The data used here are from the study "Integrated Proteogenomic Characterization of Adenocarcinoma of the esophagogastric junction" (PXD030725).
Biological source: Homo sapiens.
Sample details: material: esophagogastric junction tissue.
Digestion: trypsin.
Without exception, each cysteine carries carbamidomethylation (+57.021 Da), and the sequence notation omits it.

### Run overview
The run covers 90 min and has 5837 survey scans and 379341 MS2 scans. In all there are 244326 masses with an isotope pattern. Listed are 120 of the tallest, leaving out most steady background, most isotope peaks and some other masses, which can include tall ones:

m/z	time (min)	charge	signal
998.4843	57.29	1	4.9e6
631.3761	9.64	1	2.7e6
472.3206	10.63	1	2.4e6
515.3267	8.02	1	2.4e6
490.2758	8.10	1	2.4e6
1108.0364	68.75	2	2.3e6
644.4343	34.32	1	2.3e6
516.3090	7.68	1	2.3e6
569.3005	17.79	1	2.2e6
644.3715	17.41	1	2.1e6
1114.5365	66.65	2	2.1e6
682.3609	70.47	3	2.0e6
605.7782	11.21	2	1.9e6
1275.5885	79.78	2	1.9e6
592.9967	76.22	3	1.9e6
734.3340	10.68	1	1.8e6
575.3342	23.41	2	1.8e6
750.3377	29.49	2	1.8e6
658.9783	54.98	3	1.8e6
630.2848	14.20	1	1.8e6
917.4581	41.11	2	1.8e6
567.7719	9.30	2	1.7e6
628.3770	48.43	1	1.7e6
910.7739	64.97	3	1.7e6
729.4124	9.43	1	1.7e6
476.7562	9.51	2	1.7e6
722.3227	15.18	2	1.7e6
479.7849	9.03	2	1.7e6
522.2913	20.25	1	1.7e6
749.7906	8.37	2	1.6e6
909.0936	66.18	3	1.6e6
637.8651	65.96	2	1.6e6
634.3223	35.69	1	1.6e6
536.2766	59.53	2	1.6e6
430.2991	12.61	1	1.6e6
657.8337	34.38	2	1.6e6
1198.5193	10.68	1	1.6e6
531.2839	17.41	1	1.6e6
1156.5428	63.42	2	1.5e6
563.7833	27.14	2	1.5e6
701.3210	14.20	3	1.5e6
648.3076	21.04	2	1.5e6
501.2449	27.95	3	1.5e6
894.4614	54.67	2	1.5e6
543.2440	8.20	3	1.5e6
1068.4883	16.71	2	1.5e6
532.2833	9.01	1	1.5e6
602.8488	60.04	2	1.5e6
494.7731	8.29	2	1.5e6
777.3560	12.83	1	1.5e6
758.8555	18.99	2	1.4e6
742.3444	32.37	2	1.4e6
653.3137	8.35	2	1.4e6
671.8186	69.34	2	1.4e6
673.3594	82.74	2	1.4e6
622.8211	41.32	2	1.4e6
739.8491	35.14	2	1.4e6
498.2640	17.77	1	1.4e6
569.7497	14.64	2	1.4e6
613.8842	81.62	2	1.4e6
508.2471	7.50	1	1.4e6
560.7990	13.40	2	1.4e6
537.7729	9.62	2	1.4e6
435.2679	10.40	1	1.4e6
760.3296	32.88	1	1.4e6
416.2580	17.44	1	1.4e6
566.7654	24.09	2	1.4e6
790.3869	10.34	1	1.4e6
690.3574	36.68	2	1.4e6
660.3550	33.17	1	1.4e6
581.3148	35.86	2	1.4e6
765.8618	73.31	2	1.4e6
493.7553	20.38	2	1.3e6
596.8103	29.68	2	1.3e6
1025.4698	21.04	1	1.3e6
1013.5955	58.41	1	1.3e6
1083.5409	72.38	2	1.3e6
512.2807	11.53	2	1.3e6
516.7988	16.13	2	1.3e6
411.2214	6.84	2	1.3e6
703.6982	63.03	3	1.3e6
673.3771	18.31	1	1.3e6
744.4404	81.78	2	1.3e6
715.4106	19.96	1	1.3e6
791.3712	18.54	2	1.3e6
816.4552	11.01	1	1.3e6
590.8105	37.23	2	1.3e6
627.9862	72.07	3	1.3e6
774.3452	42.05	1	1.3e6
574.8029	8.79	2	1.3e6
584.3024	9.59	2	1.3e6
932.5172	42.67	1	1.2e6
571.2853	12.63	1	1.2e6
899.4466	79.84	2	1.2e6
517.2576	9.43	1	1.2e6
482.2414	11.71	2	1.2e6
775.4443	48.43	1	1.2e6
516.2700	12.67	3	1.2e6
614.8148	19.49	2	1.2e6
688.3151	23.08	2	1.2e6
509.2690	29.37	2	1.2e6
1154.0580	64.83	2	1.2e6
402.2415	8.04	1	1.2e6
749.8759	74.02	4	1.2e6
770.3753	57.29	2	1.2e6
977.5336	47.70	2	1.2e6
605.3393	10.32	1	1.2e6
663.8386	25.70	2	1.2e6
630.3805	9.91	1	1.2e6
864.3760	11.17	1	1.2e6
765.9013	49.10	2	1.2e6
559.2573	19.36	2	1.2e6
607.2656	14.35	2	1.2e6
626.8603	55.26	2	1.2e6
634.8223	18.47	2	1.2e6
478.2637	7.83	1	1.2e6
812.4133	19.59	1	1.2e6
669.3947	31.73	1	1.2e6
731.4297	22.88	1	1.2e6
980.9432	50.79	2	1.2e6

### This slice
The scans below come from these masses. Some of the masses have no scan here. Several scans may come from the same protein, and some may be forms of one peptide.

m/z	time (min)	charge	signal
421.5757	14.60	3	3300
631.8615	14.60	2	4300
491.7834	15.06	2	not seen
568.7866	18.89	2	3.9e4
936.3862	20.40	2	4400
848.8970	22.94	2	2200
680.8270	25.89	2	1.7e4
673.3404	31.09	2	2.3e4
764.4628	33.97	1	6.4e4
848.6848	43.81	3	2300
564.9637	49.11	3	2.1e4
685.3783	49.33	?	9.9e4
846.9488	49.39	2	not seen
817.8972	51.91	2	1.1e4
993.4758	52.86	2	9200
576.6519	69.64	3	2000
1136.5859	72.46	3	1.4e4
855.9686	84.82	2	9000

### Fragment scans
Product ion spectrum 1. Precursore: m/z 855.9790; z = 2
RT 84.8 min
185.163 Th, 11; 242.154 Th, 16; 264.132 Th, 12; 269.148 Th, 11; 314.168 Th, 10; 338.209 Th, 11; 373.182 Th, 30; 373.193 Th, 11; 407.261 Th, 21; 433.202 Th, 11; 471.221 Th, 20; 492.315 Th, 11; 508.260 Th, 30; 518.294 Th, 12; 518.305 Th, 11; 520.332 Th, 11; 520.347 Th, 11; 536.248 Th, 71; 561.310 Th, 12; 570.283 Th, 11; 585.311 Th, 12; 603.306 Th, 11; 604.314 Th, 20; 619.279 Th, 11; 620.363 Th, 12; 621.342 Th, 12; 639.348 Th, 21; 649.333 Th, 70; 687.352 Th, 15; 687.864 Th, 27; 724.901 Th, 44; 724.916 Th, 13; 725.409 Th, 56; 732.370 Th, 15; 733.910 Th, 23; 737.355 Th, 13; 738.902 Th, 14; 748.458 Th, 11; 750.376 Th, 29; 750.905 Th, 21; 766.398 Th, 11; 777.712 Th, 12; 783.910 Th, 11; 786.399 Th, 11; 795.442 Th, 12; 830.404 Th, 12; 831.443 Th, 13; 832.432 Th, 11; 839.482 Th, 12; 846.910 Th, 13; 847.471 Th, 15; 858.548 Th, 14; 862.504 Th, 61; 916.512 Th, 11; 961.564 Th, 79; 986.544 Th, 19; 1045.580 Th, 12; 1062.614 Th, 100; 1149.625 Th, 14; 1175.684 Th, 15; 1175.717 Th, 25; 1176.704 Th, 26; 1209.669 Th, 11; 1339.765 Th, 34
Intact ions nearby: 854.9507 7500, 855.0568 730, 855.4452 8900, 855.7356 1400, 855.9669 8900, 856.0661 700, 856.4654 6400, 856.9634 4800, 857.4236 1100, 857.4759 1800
Ions assigned:
y9 1062.61
y8 961.56
b4 536.25
b5 649.33
y7 862.50
y12-NH3^2 725.41
a4 508.26
b6 750.38
y10 1175.72
y12^2 733.91
y3 407.26
b6-H2O 732.37
precursor-NH3^2 847.47
y12-H2O^2 724.92
b7-H2O 831.44
a5 621.34
y9-NH3 1045.58
LQYL internal 518.29
y4 520.35
y6 748.46
b3 373.19
b7-NH3 832.43
Matches:
1) MLQYLTVNDLLFLK [99%]
From: Liprin-beta-2 (PPFIBP2, Q8ND30)

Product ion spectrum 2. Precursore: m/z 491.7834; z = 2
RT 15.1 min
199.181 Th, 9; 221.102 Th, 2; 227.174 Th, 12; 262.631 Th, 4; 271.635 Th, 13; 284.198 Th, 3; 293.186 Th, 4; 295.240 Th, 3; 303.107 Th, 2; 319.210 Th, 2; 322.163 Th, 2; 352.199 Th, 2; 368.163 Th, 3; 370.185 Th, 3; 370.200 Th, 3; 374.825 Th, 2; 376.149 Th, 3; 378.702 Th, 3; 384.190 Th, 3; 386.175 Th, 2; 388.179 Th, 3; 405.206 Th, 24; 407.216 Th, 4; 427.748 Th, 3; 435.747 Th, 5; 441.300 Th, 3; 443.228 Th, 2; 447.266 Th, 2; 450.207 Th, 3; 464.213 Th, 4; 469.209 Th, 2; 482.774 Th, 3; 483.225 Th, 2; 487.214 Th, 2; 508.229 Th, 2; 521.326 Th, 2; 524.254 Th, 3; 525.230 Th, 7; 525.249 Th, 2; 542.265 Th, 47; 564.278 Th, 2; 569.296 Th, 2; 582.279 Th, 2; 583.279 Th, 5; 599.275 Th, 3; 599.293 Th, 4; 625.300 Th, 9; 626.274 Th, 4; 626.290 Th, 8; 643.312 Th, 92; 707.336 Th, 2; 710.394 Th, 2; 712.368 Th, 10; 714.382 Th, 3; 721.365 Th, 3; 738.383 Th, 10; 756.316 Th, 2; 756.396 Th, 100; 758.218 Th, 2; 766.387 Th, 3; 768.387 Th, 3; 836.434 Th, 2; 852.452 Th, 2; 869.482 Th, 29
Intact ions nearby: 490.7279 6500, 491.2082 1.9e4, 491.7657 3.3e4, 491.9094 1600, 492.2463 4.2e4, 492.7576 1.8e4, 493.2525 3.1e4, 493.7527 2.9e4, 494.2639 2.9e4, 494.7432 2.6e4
Ions assigned:
y6 756.40
y5 643.31
y4 542.27
y7 869.48
y3 405.21
y4^2 271.64
b2 227.17
y6-H2O 738.38
a2 199.18
y5-H2O 625.30
y5-NH3 626.29
y4-H2O^2 262.63
y4-H2O 524.25
y3-NH3 388.18
y6-NH3^2 370.19
precursor-H2O^2 482.77
b4 441.30
y6^2 378.70
y7-NH3 852.45
y5^2 322.16
Matches:
1) LLLTHTER [99%]
From: Cell surface A33 antigen (GPA33, Q99795)

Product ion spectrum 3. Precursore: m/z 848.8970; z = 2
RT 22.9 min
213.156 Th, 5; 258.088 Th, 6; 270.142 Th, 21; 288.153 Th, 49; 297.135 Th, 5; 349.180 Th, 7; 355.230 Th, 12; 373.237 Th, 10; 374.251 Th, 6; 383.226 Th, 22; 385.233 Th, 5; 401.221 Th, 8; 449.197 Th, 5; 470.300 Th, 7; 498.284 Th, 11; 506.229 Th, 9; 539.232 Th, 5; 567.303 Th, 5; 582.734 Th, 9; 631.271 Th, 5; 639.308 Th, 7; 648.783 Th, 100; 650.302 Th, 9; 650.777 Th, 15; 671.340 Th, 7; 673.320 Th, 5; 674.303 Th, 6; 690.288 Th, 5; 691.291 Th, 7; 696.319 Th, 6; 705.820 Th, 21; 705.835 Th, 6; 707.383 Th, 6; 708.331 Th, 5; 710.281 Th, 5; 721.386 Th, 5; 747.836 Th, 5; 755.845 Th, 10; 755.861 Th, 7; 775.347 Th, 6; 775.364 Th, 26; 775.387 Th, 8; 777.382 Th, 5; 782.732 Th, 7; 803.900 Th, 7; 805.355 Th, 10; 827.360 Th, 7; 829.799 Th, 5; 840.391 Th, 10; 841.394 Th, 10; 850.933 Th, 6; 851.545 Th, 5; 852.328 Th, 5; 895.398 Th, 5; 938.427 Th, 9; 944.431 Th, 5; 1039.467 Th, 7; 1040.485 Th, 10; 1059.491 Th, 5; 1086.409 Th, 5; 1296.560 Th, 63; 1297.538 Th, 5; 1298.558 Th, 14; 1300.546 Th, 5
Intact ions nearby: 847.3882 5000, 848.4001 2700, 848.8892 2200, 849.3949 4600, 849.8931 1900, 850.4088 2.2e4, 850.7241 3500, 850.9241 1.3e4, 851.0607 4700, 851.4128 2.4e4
Ions assigned:
y11^2 648.78
y11 1296.56
b3 288.15
y7 775.36
b4-H2O 383.23
b3-H2O 270.14
b5 498.28
y13^2 755.85
precursor-NH3^2 840.39
y8 938.43
y9 1039.47
y3 349.18
PC internal 258.09
y12-H2O^2 696.32
b9 1059.49
Matches:
1) SVTLPCTYHTSTSSR [99%]
From: Cell surface A33 antigen (GPA33, Q99795)

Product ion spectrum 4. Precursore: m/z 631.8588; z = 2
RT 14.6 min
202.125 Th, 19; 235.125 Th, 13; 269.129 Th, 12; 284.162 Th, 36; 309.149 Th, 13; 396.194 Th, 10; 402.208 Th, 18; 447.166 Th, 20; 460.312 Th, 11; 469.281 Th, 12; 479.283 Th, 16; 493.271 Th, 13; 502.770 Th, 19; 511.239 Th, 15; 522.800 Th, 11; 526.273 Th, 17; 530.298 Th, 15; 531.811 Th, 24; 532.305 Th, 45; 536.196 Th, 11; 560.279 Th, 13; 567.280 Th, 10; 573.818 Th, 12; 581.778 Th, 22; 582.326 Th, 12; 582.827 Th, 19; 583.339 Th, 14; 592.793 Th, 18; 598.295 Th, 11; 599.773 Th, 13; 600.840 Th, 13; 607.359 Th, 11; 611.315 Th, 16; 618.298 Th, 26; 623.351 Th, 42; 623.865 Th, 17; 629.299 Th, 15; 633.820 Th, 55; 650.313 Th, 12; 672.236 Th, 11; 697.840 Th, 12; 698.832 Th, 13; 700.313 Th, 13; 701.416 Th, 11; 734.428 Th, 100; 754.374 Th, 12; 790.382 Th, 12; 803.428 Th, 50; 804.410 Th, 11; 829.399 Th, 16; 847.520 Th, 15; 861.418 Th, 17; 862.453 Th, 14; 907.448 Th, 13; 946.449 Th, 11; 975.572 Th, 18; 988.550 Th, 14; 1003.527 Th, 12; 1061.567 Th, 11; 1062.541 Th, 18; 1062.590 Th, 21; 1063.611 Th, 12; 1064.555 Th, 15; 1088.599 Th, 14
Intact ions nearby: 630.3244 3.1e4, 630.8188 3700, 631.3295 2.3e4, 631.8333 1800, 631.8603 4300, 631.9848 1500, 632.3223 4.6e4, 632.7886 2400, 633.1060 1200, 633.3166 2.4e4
Ions assigned:
y6 734.43
b7 803.43
precursor-NH3^2 623.35
y9^2 531.81
y9 1062.59
y8 975.57
b7^2 402.21
y8-H2O^2 479.28
y7 847.52
b9-H2O^2 493.27
y10-NH3^2 573.82
b9 1003.53
y10^2 582.33
y9-H2O^2 522.80
y4 460.31
Matches:
1) VTSQLHHLSIK [99%]
From: Liprin-beta-2 (PPFIBP2, Q8ND30)

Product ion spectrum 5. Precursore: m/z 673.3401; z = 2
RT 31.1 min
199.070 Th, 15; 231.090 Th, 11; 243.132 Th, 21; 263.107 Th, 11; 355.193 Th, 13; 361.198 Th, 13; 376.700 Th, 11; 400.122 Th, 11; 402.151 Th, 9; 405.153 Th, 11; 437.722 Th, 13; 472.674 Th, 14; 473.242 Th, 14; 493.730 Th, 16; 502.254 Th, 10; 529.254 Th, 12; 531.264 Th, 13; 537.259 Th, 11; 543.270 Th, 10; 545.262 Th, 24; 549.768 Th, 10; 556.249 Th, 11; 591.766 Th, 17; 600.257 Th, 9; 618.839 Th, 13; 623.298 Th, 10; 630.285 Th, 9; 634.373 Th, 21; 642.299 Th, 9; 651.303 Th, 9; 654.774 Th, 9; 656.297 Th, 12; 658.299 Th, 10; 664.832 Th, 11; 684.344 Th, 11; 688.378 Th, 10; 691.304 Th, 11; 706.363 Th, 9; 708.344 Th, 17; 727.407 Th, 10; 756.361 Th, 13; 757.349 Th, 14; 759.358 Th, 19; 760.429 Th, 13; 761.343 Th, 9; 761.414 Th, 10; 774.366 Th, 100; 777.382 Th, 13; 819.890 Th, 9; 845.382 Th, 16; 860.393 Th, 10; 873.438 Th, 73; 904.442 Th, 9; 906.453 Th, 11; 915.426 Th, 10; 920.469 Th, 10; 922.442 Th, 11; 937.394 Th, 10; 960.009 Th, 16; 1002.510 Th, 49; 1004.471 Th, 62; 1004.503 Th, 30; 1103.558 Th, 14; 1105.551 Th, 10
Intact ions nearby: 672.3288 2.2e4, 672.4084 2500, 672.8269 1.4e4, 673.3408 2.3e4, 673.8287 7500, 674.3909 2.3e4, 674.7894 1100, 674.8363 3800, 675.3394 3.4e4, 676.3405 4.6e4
Ions assigned:
y7 774.37
y8 873.44
y9 1004.47
y5 545.26
b2 243.13
y9-H2O^2 493.73
y7-NH3 757.35
b4 473.24
y7-H2O 756.36
y6-NH3 656.30
precursor-NH3^2 664.83
y10-H2O^2 543.27
Matches:
1) EIVMVTQGPSER [90%]
From: Liprin-beta-2 (PPFIBP2, Q8ND30)

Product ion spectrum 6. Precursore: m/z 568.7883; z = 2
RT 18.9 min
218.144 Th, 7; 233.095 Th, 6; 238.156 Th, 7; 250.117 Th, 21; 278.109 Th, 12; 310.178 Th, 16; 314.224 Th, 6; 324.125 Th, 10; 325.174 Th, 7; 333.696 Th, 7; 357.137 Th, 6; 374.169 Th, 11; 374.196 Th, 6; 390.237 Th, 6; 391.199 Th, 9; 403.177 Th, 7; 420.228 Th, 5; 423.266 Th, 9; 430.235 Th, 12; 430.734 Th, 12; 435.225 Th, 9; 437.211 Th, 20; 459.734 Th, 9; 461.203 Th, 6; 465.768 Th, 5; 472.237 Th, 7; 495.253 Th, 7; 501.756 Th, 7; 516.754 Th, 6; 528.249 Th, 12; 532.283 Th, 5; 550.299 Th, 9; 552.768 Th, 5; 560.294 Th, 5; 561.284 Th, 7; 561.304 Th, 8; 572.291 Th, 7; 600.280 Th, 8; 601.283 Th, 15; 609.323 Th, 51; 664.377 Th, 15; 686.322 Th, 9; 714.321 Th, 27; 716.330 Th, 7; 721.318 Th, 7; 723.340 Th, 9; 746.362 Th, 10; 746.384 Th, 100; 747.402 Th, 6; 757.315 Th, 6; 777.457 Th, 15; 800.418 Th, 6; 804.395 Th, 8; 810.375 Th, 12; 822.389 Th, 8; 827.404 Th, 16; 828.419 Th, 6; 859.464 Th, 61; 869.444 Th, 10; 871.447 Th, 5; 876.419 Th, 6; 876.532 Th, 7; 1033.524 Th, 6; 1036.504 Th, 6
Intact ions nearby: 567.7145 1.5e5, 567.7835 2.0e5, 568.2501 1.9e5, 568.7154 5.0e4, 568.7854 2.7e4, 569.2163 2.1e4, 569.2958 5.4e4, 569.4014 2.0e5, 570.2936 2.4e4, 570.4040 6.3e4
Ions assigned:
y6 746.38
y7 859.46
y5 609.32
b6 714.32
a2 250.12
IHGE internal 437.21
y2 310.18
b7 827.40
y7^2 isotope 430.73
b7-NH3 810.38
y7^2 430.24
b2 278.11
b4 528.25
b3-NH3 374.17
a6 686.32
y3 423.27
b3 391.20
Matches:
1) NYIHGELYK [99%]
From: Cell surface A33 antigen (GPA33, Q99795)

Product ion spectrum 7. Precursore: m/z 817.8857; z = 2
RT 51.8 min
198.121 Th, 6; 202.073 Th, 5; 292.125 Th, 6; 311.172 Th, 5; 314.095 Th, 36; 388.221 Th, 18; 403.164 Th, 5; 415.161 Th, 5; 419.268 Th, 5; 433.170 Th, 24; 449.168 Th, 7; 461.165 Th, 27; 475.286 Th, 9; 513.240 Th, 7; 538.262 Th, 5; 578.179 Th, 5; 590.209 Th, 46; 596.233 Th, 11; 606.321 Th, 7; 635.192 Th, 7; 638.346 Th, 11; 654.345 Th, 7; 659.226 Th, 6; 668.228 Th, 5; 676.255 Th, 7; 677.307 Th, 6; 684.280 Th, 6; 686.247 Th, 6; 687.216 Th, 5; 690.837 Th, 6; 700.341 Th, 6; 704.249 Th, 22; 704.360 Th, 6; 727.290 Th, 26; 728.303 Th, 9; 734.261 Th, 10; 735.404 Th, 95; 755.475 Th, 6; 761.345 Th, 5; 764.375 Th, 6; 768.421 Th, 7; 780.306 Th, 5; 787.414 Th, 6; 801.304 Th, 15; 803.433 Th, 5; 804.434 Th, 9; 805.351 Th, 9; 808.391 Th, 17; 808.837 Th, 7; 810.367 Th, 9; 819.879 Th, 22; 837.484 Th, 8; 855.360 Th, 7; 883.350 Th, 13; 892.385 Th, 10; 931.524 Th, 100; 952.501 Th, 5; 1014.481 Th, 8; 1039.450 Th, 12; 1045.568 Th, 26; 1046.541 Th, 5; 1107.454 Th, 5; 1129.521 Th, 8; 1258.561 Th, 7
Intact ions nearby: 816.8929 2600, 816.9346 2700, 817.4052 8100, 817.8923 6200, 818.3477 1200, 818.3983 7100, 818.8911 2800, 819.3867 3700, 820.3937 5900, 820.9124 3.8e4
Ions assigned:
y9 931.52
y7 735.40
b5 590.21
b3 314.10
b4 461.17
y10 1045.57
a4 433.17
b6 704.25
b7 801.30
b8-NH3 883.35
y6 638.35
y5 475.29
a6 676.26
GDFE internal 449.17
b6-H2O 686.25
NPV internal 311.17
b6-NH3 687.22
Matches:
1) (+26.02)-DGDFENPVPYTGAVK [90%]
From: Endoplasmic reticulum resident protein 29 (ERP29, P30040)

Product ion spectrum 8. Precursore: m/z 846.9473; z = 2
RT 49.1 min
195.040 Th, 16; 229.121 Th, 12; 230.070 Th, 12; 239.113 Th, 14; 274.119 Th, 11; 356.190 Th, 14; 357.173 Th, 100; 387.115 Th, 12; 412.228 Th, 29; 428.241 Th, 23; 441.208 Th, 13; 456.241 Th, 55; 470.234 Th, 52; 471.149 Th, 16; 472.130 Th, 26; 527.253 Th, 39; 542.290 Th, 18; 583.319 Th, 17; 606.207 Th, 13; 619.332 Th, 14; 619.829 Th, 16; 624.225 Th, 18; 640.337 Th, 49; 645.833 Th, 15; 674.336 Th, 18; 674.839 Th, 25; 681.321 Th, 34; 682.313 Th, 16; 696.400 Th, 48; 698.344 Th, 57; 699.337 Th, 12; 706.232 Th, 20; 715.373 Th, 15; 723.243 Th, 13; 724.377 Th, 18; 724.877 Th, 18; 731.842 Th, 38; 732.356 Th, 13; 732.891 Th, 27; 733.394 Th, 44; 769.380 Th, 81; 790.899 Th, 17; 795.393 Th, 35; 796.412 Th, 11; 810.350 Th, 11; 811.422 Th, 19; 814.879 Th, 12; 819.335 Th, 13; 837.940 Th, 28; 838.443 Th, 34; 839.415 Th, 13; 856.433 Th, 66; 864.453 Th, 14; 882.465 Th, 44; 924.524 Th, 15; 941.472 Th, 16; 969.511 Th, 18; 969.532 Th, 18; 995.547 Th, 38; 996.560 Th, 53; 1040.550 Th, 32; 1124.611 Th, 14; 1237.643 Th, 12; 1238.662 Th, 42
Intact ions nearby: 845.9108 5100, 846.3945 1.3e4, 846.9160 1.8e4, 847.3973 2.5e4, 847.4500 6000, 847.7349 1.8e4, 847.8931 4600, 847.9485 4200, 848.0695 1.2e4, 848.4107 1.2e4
Ions assigned:
b3 357.17
y6 769.38
b6 698.34
b4 456.24
QVNQ internal 470.23
y5 640.34
y12^2 isotope 733.39
y7 882.47
y4 527.25
y8 995.55
precursor-NH3^2 838.44
b6-NH3 681.32
y3 412.23
precursor-H2O^2 837.94
y12^2 732.89
b7 811.42
y12-NH3^2 isotope 724.88
y12-NH3^2 724.38
y10^2 isotope 619.83
b8 924.52
y10^2 619.33
y7-H2O 864.45
NQL internal 356.19
y10 1237.64
b2 229.12
Matches:
1) IDQVNQLLELDHQK [99%]
From: COP9 signalosome complex subunit 2 (COPS2, P61201)

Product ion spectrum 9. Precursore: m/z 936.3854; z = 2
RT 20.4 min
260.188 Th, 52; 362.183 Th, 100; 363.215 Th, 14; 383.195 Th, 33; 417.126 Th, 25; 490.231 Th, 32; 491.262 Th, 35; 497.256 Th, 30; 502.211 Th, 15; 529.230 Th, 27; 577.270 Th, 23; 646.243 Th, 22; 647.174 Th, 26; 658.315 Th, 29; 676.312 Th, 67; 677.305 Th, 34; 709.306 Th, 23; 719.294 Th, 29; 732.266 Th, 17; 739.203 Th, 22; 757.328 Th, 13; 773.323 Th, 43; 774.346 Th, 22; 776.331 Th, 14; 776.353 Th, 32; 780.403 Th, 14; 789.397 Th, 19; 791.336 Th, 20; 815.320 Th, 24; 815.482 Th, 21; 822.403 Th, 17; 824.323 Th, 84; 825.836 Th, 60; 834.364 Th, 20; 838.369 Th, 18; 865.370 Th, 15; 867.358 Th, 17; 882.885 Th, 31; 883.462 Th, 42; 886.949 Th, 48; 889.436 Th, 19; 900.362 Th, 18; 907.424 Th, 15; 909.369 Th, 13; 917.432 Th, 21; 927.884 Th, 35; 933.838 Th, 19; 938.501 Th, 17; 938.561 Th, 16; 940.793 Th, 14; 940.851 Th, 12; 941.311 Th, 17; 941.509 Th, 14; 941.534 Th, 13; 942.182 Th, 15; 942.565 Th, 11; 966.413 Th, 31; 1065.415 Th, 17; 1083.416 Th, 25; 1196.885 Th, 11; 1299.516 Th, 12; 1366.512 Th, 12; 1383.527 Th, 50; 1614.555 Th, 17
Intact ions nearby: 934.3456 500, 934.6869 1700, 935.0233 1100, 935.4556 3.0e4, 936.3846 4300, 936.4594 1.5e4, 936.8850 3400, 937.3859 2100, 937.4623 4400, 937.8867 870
Ions assigned:
b3 362.18
y14^2 824.32
y6 676.31
y7-H2O 773.32
precursor-NH3^2 927.88
b8 966.41
y6-H2O 658.32
b6-H2O 719.29
DDGE internal 417.13
y14-H2O^2 815.32
b5 577.27
y7 791.34
b7 865.37
Matches:
1) (-17.03)-QLHQSCQTDDGEDDLK [90%]
From: COP9 signalosome complex subunit 2 (COPS2, P61201)

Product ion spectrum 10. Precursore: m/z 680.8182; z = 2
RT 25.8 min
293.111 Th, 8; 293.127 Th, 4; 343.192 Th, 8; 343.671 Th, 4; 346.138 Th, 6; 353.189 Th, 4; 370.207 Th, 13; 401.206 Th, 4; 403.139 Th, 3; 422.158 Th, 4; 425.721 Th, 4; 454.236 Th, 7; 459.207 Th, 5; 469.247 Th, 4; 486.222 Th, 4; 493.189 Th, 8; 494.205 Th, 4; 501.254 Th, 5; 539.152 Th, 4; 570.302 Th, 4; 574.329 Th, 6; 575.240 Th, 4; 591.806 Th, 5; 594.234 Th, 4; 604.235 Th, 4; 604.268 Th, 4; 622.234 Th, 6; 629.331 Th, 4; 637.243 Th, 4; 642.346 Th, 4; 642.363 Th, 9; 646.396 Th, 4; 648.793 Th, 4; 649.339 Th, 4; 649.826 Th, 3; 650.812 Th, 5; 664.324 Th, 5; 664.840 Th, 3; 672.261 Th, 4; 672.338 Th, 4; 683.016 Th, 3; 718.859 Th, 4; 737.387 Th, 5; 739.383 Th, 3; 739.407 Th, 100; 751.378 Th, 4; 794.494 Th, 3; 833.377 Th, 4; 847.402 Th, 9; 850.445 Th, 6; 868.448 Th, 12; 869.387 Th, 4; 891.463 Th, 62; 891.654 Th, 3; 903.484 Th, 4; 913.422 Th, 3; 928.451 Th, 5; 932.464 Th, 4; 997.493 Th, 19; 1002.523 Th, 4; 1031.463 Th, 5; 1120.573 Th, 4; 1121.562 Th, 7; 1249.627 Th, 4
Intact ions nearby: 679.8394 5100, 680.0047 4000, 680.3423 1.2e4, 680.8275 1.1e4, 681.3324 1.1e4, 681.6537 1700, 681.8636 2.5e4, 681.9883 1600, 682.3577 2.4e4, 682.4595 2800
Ions assigned:
y6 739.41
y8 997.49
y6^2 370.21
y7 868.45
b4 493.19
b5 622.23
y7-H2O 850.45
b3-H2O 346.14
y7-H2O^2 425.72
YEE internal 422.16
Matches:
1) EAYEEPPEQLR [90%]
From: Cell surface A33 antigen (GPA33, Q99795)
Probably co-isolated: IQTQPGYANTLR (2+, m/z 681.36): y5 574.33, y6 737.39, y8 891.46, y10 1120.57

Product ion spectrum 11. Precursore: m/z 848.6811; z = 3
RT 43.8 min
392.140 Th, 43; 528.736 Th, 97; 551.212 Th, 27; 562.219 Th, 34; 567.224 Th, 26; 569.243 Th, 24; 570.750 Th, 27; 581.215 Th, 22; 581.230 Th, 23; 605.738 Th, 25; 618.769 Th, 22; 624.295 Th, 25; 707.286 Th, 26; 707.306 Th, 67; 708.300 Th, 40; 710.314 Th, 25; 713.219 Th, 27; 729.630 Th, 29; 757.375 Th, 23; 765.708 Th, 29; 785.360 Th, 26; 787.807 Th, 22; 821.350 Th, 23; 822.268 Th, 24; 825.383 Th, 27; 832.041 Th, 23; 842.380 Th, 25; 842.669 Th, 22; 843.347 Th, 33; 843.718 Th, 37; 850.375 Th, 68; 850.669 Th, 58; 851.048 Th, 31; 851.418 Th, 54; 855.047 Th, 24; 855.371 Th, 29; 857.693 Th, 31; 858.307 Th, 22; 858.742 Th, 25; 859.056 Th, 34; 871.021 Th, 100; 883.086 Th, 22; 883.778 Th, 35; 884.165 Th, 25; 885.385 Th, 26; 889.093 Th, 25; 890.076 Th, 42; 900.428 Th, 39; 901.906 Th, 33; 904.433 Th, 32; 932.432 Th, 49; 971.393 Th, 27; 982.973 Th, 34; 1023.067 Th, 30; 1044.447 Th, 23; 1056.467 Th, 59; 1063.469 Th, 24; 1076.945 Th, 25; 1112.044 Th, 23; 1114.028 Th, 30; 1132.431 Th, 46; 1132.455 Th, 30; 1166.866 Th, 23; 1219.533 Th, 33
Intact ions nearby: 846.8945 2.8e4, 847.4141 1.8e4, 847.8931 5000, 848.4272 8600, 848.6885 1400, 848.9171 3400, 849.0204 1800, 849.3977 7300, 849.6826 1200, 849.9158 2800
Ions assigned:
y10^2 528.74
y13^2 707.31
y10 1056.47
b3 392.14
b5-H2O 562.22
y20-H2O^2 1132.46
b8 971.39
y19^2 1076.95
b7 858.31
precursor-H2O^3 842.67
Matches:
1) FDESTDYICPMEPSDGVSDSHR [60%]
From: Liprin-beta-2 (PPFIBP2, Q8ND30), if the peptide is right

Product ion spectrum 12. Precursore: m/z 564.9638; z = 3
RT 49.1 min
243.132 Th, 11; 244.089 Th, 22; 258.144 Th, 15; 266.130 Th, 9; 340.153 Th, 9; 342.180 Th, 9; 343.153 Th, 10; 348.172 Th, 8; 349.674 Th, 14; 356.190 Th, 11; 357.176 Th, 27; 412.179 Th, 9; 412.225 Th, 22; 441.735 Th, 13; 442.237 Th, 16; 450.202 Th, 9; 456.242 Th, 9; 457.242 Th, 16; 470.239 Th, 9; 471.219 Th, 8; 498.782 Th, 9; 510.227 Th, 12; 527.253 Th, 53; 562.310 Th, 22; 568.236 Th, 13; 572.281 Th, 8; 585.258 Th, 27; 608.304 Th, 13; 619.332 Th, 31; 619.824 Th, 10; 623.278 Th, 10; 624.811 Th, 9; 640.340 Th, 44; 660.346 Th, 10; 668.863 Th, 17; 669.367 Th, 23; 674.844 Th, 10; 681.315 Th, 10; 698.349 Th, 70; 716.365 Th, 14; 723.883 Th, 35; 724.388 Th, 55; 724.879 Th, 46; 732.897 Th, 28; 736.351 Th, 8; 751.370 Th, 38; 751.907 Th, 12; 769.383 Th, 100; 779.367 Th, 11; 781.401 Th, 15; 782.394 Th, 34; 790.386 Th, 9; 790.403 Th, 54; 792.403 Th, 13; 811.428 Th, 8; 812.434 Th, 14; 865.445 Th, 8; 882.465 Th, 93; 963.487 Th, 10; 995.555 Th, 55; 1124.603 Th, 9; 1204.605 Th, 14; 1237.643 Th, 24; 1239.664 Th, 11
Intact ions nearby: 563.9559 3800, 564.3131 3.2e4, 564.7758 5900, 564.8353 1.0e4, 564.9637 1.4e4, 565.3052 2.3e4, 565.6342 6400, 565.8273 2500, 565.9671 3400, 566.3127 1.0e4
Same neutral mass as scan 8, at another charge and at about the same time. The peaks in common include that scan's y4, y5, y6, y7, y8, y10, y10^2 and y12^2.
Ions assigned:
y6 769.38
y7 882.47
b6 698.35
y12-NH3^2 724.39
y8 995.56
y13^2 790.40
y4 527.25
y5 640.34
y6-H2O 751.37
y12-H2O^2 723.88
y10^2 619.33
y12^2 732.90
b3 357.18
y10 1237.64
y11^2 isotope 669.37
y3 412.23
y9^2 562.31
y11^2 668.86
y13-H2O^2 781.40
y2-NH3 258.14
y7^2 441.74
y4-NH3 510.23
LE internal 243.13
NQL internal 356.19
y11-NH3^2 660.35
b6-NH3 681.32
b3-NH3 340.15
b4 456.24
b7 811.43
y7-NH3 865.45
Matches:
1) IDQVNQLLELDHQK [99%]
From: COP9 signalosome complex subunit 2 (COPS2, P61201)

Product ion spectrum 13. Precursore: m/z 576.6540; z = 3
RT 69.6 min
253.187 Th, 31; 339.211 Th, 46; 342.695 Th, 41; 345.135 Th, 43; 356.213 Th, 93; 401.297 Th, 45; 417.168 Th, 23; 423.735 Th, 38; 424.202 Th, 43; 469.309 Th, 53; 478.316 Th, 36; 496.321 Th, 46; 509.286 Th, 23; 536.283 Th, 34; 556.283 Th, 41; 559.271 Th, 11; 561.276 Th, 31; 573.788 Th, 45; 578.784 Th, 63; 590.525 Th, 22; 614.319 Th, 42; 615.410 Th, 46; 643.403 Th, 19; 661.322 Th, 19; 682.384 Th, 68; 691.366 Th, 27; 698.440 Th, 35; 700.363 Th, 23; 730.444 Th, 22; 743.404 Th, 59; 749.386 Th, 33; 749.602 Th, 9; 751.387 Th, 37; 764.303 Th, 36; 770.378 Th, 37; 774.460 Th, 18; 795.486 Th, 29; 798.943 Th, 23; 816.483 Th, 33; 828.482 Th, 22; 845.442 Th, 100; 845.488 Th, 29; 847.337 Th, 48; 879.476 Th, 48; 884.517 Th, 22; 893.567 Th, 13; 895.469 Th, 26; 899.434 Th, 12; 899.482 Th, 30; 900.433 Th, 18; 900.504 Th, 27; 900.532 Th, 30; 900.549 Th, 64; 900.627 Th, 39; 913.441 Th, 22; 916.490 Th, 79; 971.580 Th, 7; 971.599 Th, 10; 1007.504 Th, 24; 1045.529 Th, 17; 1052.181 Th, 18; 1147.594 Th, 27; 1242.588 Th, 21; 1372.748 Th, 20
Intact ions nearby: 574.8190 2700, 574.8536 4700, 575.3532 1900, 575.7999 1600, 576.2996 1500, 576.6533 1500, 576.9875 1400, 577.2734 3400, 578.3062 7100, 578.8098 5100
Ions assigned:
y7 845.44
b3 356.21
y8 916.49
y6 682.38
b4 469.31
y4 496.32
y10^2 573.79
y13^2 751.39
y14-H2O^2 798.94
y12 1372.75
y9 1045.53
Matches:
1) IIELLTEAYGEVHIK [99%]
From: Amyloid-beta A4 precursor protein-binding family A member 3 (APBA3, O96018)

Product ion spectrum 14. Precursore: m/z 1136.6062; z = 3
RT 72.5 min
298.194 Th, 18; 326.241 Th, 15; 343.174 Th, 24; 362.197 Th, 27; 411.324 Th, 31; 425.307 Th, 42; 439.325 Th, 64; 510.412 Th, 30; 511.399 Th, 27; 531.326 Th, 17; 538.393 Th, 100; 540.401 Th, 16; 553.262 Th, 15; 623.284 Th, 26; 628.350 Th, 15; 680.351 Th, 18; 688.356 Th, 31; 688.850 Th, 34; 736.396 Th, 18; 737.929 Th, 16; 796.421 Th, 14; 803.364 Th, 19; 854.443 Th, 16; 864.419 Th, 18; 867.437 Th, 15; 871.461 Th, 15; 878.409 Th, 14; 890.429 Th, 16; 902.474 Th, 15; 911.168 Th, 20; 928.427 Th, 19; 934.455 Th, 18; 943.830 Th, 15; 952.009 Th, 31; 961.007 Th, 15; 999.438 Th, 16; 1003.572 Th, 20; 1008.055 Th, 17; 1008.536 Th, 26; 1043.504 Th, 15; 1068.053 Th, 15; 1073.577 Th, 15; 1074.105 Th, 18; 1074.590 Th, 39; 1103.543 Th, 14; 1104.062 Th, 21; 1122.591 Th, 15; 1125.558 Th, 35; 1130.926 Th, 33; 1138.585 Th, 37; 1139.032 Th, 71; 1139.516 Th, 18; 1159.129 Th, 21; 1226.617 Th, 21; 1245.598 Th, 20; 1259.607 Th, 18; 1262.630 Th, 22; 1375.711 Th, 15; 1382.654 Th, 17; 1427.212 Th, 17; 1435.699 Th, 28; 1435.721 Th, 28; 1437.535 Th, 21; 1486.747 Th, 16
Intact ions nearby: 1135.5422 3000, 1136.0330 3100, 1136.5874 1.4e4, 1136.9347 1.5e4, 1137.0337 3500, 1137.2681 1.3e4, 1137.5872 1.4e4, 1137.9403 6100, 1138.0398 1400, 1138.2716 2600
Ions assigned:
b5 538.39
b4 439.33
LVLV internal 425.31
precursor-NH3^3 1130.93
b18-NH3^2 952.01
y12^2 688.36
y26^2 1435.70
y3 362.20
y5 623.28
b19-NH3^2 1008.54
y11 1262.63
b22^2 1159.13
y11-NH3 1245.60
y7 864.42
y13-NH3^2 736.40
y26-NH3^2 1427.21
b19-H2O^2 1008.06
y12 1375.71
b20^2 1073.58
b3 326.24
Matches:
1) LLVLVPPSKPECGIEGETIIGNNIQLTCQSK [90%]
From: Cell surface A33 antigen (GPA33, Q99795)

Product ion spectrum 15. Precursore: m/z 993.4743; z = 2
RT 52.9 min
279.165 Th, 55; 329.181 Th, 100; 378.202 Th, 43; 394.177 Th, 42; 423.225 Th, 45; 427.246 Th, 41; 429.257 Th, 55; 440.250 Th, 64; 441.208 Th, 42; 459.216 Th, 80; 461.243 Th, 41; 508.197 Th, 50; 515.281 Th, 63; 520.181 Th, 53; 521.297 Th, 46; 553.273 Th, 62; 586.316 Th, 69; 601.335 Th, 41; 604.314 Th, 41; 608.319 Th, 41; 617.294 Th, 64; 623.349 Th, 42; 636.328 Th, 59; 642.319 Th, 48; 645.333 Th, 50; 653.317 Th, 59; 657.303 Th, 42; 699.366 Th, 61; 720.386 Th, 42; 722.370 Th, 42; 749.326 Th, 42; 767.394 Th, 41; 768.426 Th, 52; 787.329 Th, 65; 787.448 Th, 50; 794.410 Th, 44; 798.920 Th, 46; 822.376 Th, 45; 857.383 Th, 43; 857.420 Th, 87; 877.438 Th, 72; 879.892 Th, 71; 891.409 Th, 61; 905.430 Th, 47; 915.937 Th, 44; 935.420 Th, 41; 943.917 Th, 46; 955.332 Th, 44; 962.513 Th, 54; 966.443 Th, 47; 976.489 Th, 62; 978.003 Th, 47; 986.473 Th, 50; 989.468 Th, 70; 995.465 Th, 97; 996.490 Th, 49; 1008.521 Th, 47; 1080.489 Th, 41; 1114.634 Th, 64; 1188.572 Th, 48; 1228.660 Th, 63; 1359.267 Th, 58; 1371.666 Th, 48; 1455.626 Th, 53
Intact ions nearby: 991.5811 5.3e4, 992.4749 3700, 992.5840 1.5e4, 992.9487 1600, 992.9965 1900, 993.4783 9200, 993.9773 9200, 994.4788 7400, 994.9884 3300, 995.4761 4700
Ions assigned:
b3 329.18
y8 995.47
b8 877.44
b6 586.32
b5 515.28
y5 653.32
y3 423.23
Matches:
1) TNLVSAYQNNDITEFEK [60%]
From: COP9 signalosome complex subunit 2 (COPS2, P61201), if the peptide is right

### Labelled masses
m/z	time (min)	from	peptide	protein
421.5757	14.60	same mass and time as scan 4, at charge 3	VTSQLHHLSIK	PPFIBP2
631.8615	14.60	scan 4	VTSQLHHLSIK	PPFIBP2
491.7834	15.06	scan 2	LLLTHTER	GPA33
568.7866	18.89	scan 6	NYIHGELYK	GPA33
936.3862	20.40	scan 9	(-17.03)-QLHQSCQTDDGEDDLK	COPS2
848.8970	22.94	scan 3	SVTLPCTYHTSTSSR	GPA33
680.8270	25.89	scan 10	EAYEEPPEQLR	GPA33
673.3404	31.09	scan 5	EIVMVTQGPSER	PPFIBP2
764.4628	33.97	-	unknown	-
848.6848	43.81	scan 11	FDESTDYICPMEPSDGVSDSHR (uncertain)	PPFIBP2, if the peptide is right
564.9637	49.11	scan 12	IDQVNQLLELDHQK	COPS2
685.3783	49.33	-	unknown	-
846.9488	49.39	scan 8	IDQVNQLLELDHQK	COPS2
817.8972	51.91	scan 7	(+26.02)-DGDFENPVPYTGAVK	ERP29
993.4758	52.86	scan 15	TNLVSAYQNNDITEFEK (uncertain)	COPS2, if the peptide is right
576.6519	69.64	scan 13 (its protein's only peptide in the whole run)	IIELLTEAYGEVHIK	APBA3 (rests on one peptide)
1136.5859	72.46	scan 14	LLVLVPPSKPECGIEGETIIGNNIQLTCQSK	GPA33
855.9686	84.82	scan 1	MLQYLTVNDLLFLK	PPFIBP2

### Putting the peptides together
- Scans 1, 4 and 5: 3 peptides of Liprin-beta-2 (PPFIBP2, Q8ND30). These scans cover residues 315-326 and 660-684 of its 876 residues. Scan 11 may belong here too.
- Scans 2, 3, 6, 10 and 14: 5 peptides of Cell surface A33 antigen (GPA33, Q99795). These scans cover residues 38-52, 61-68, 78-86, 135-165 and 279-289 of its 319 residues.
- Scans 8, 9 and 12: 2 peptides of COP9 signalosome complex subunit 2 (COPS2, P61201). These scans cover residues 174-189 and 402-415 of its 443 residues. Scan 15 may belong here too.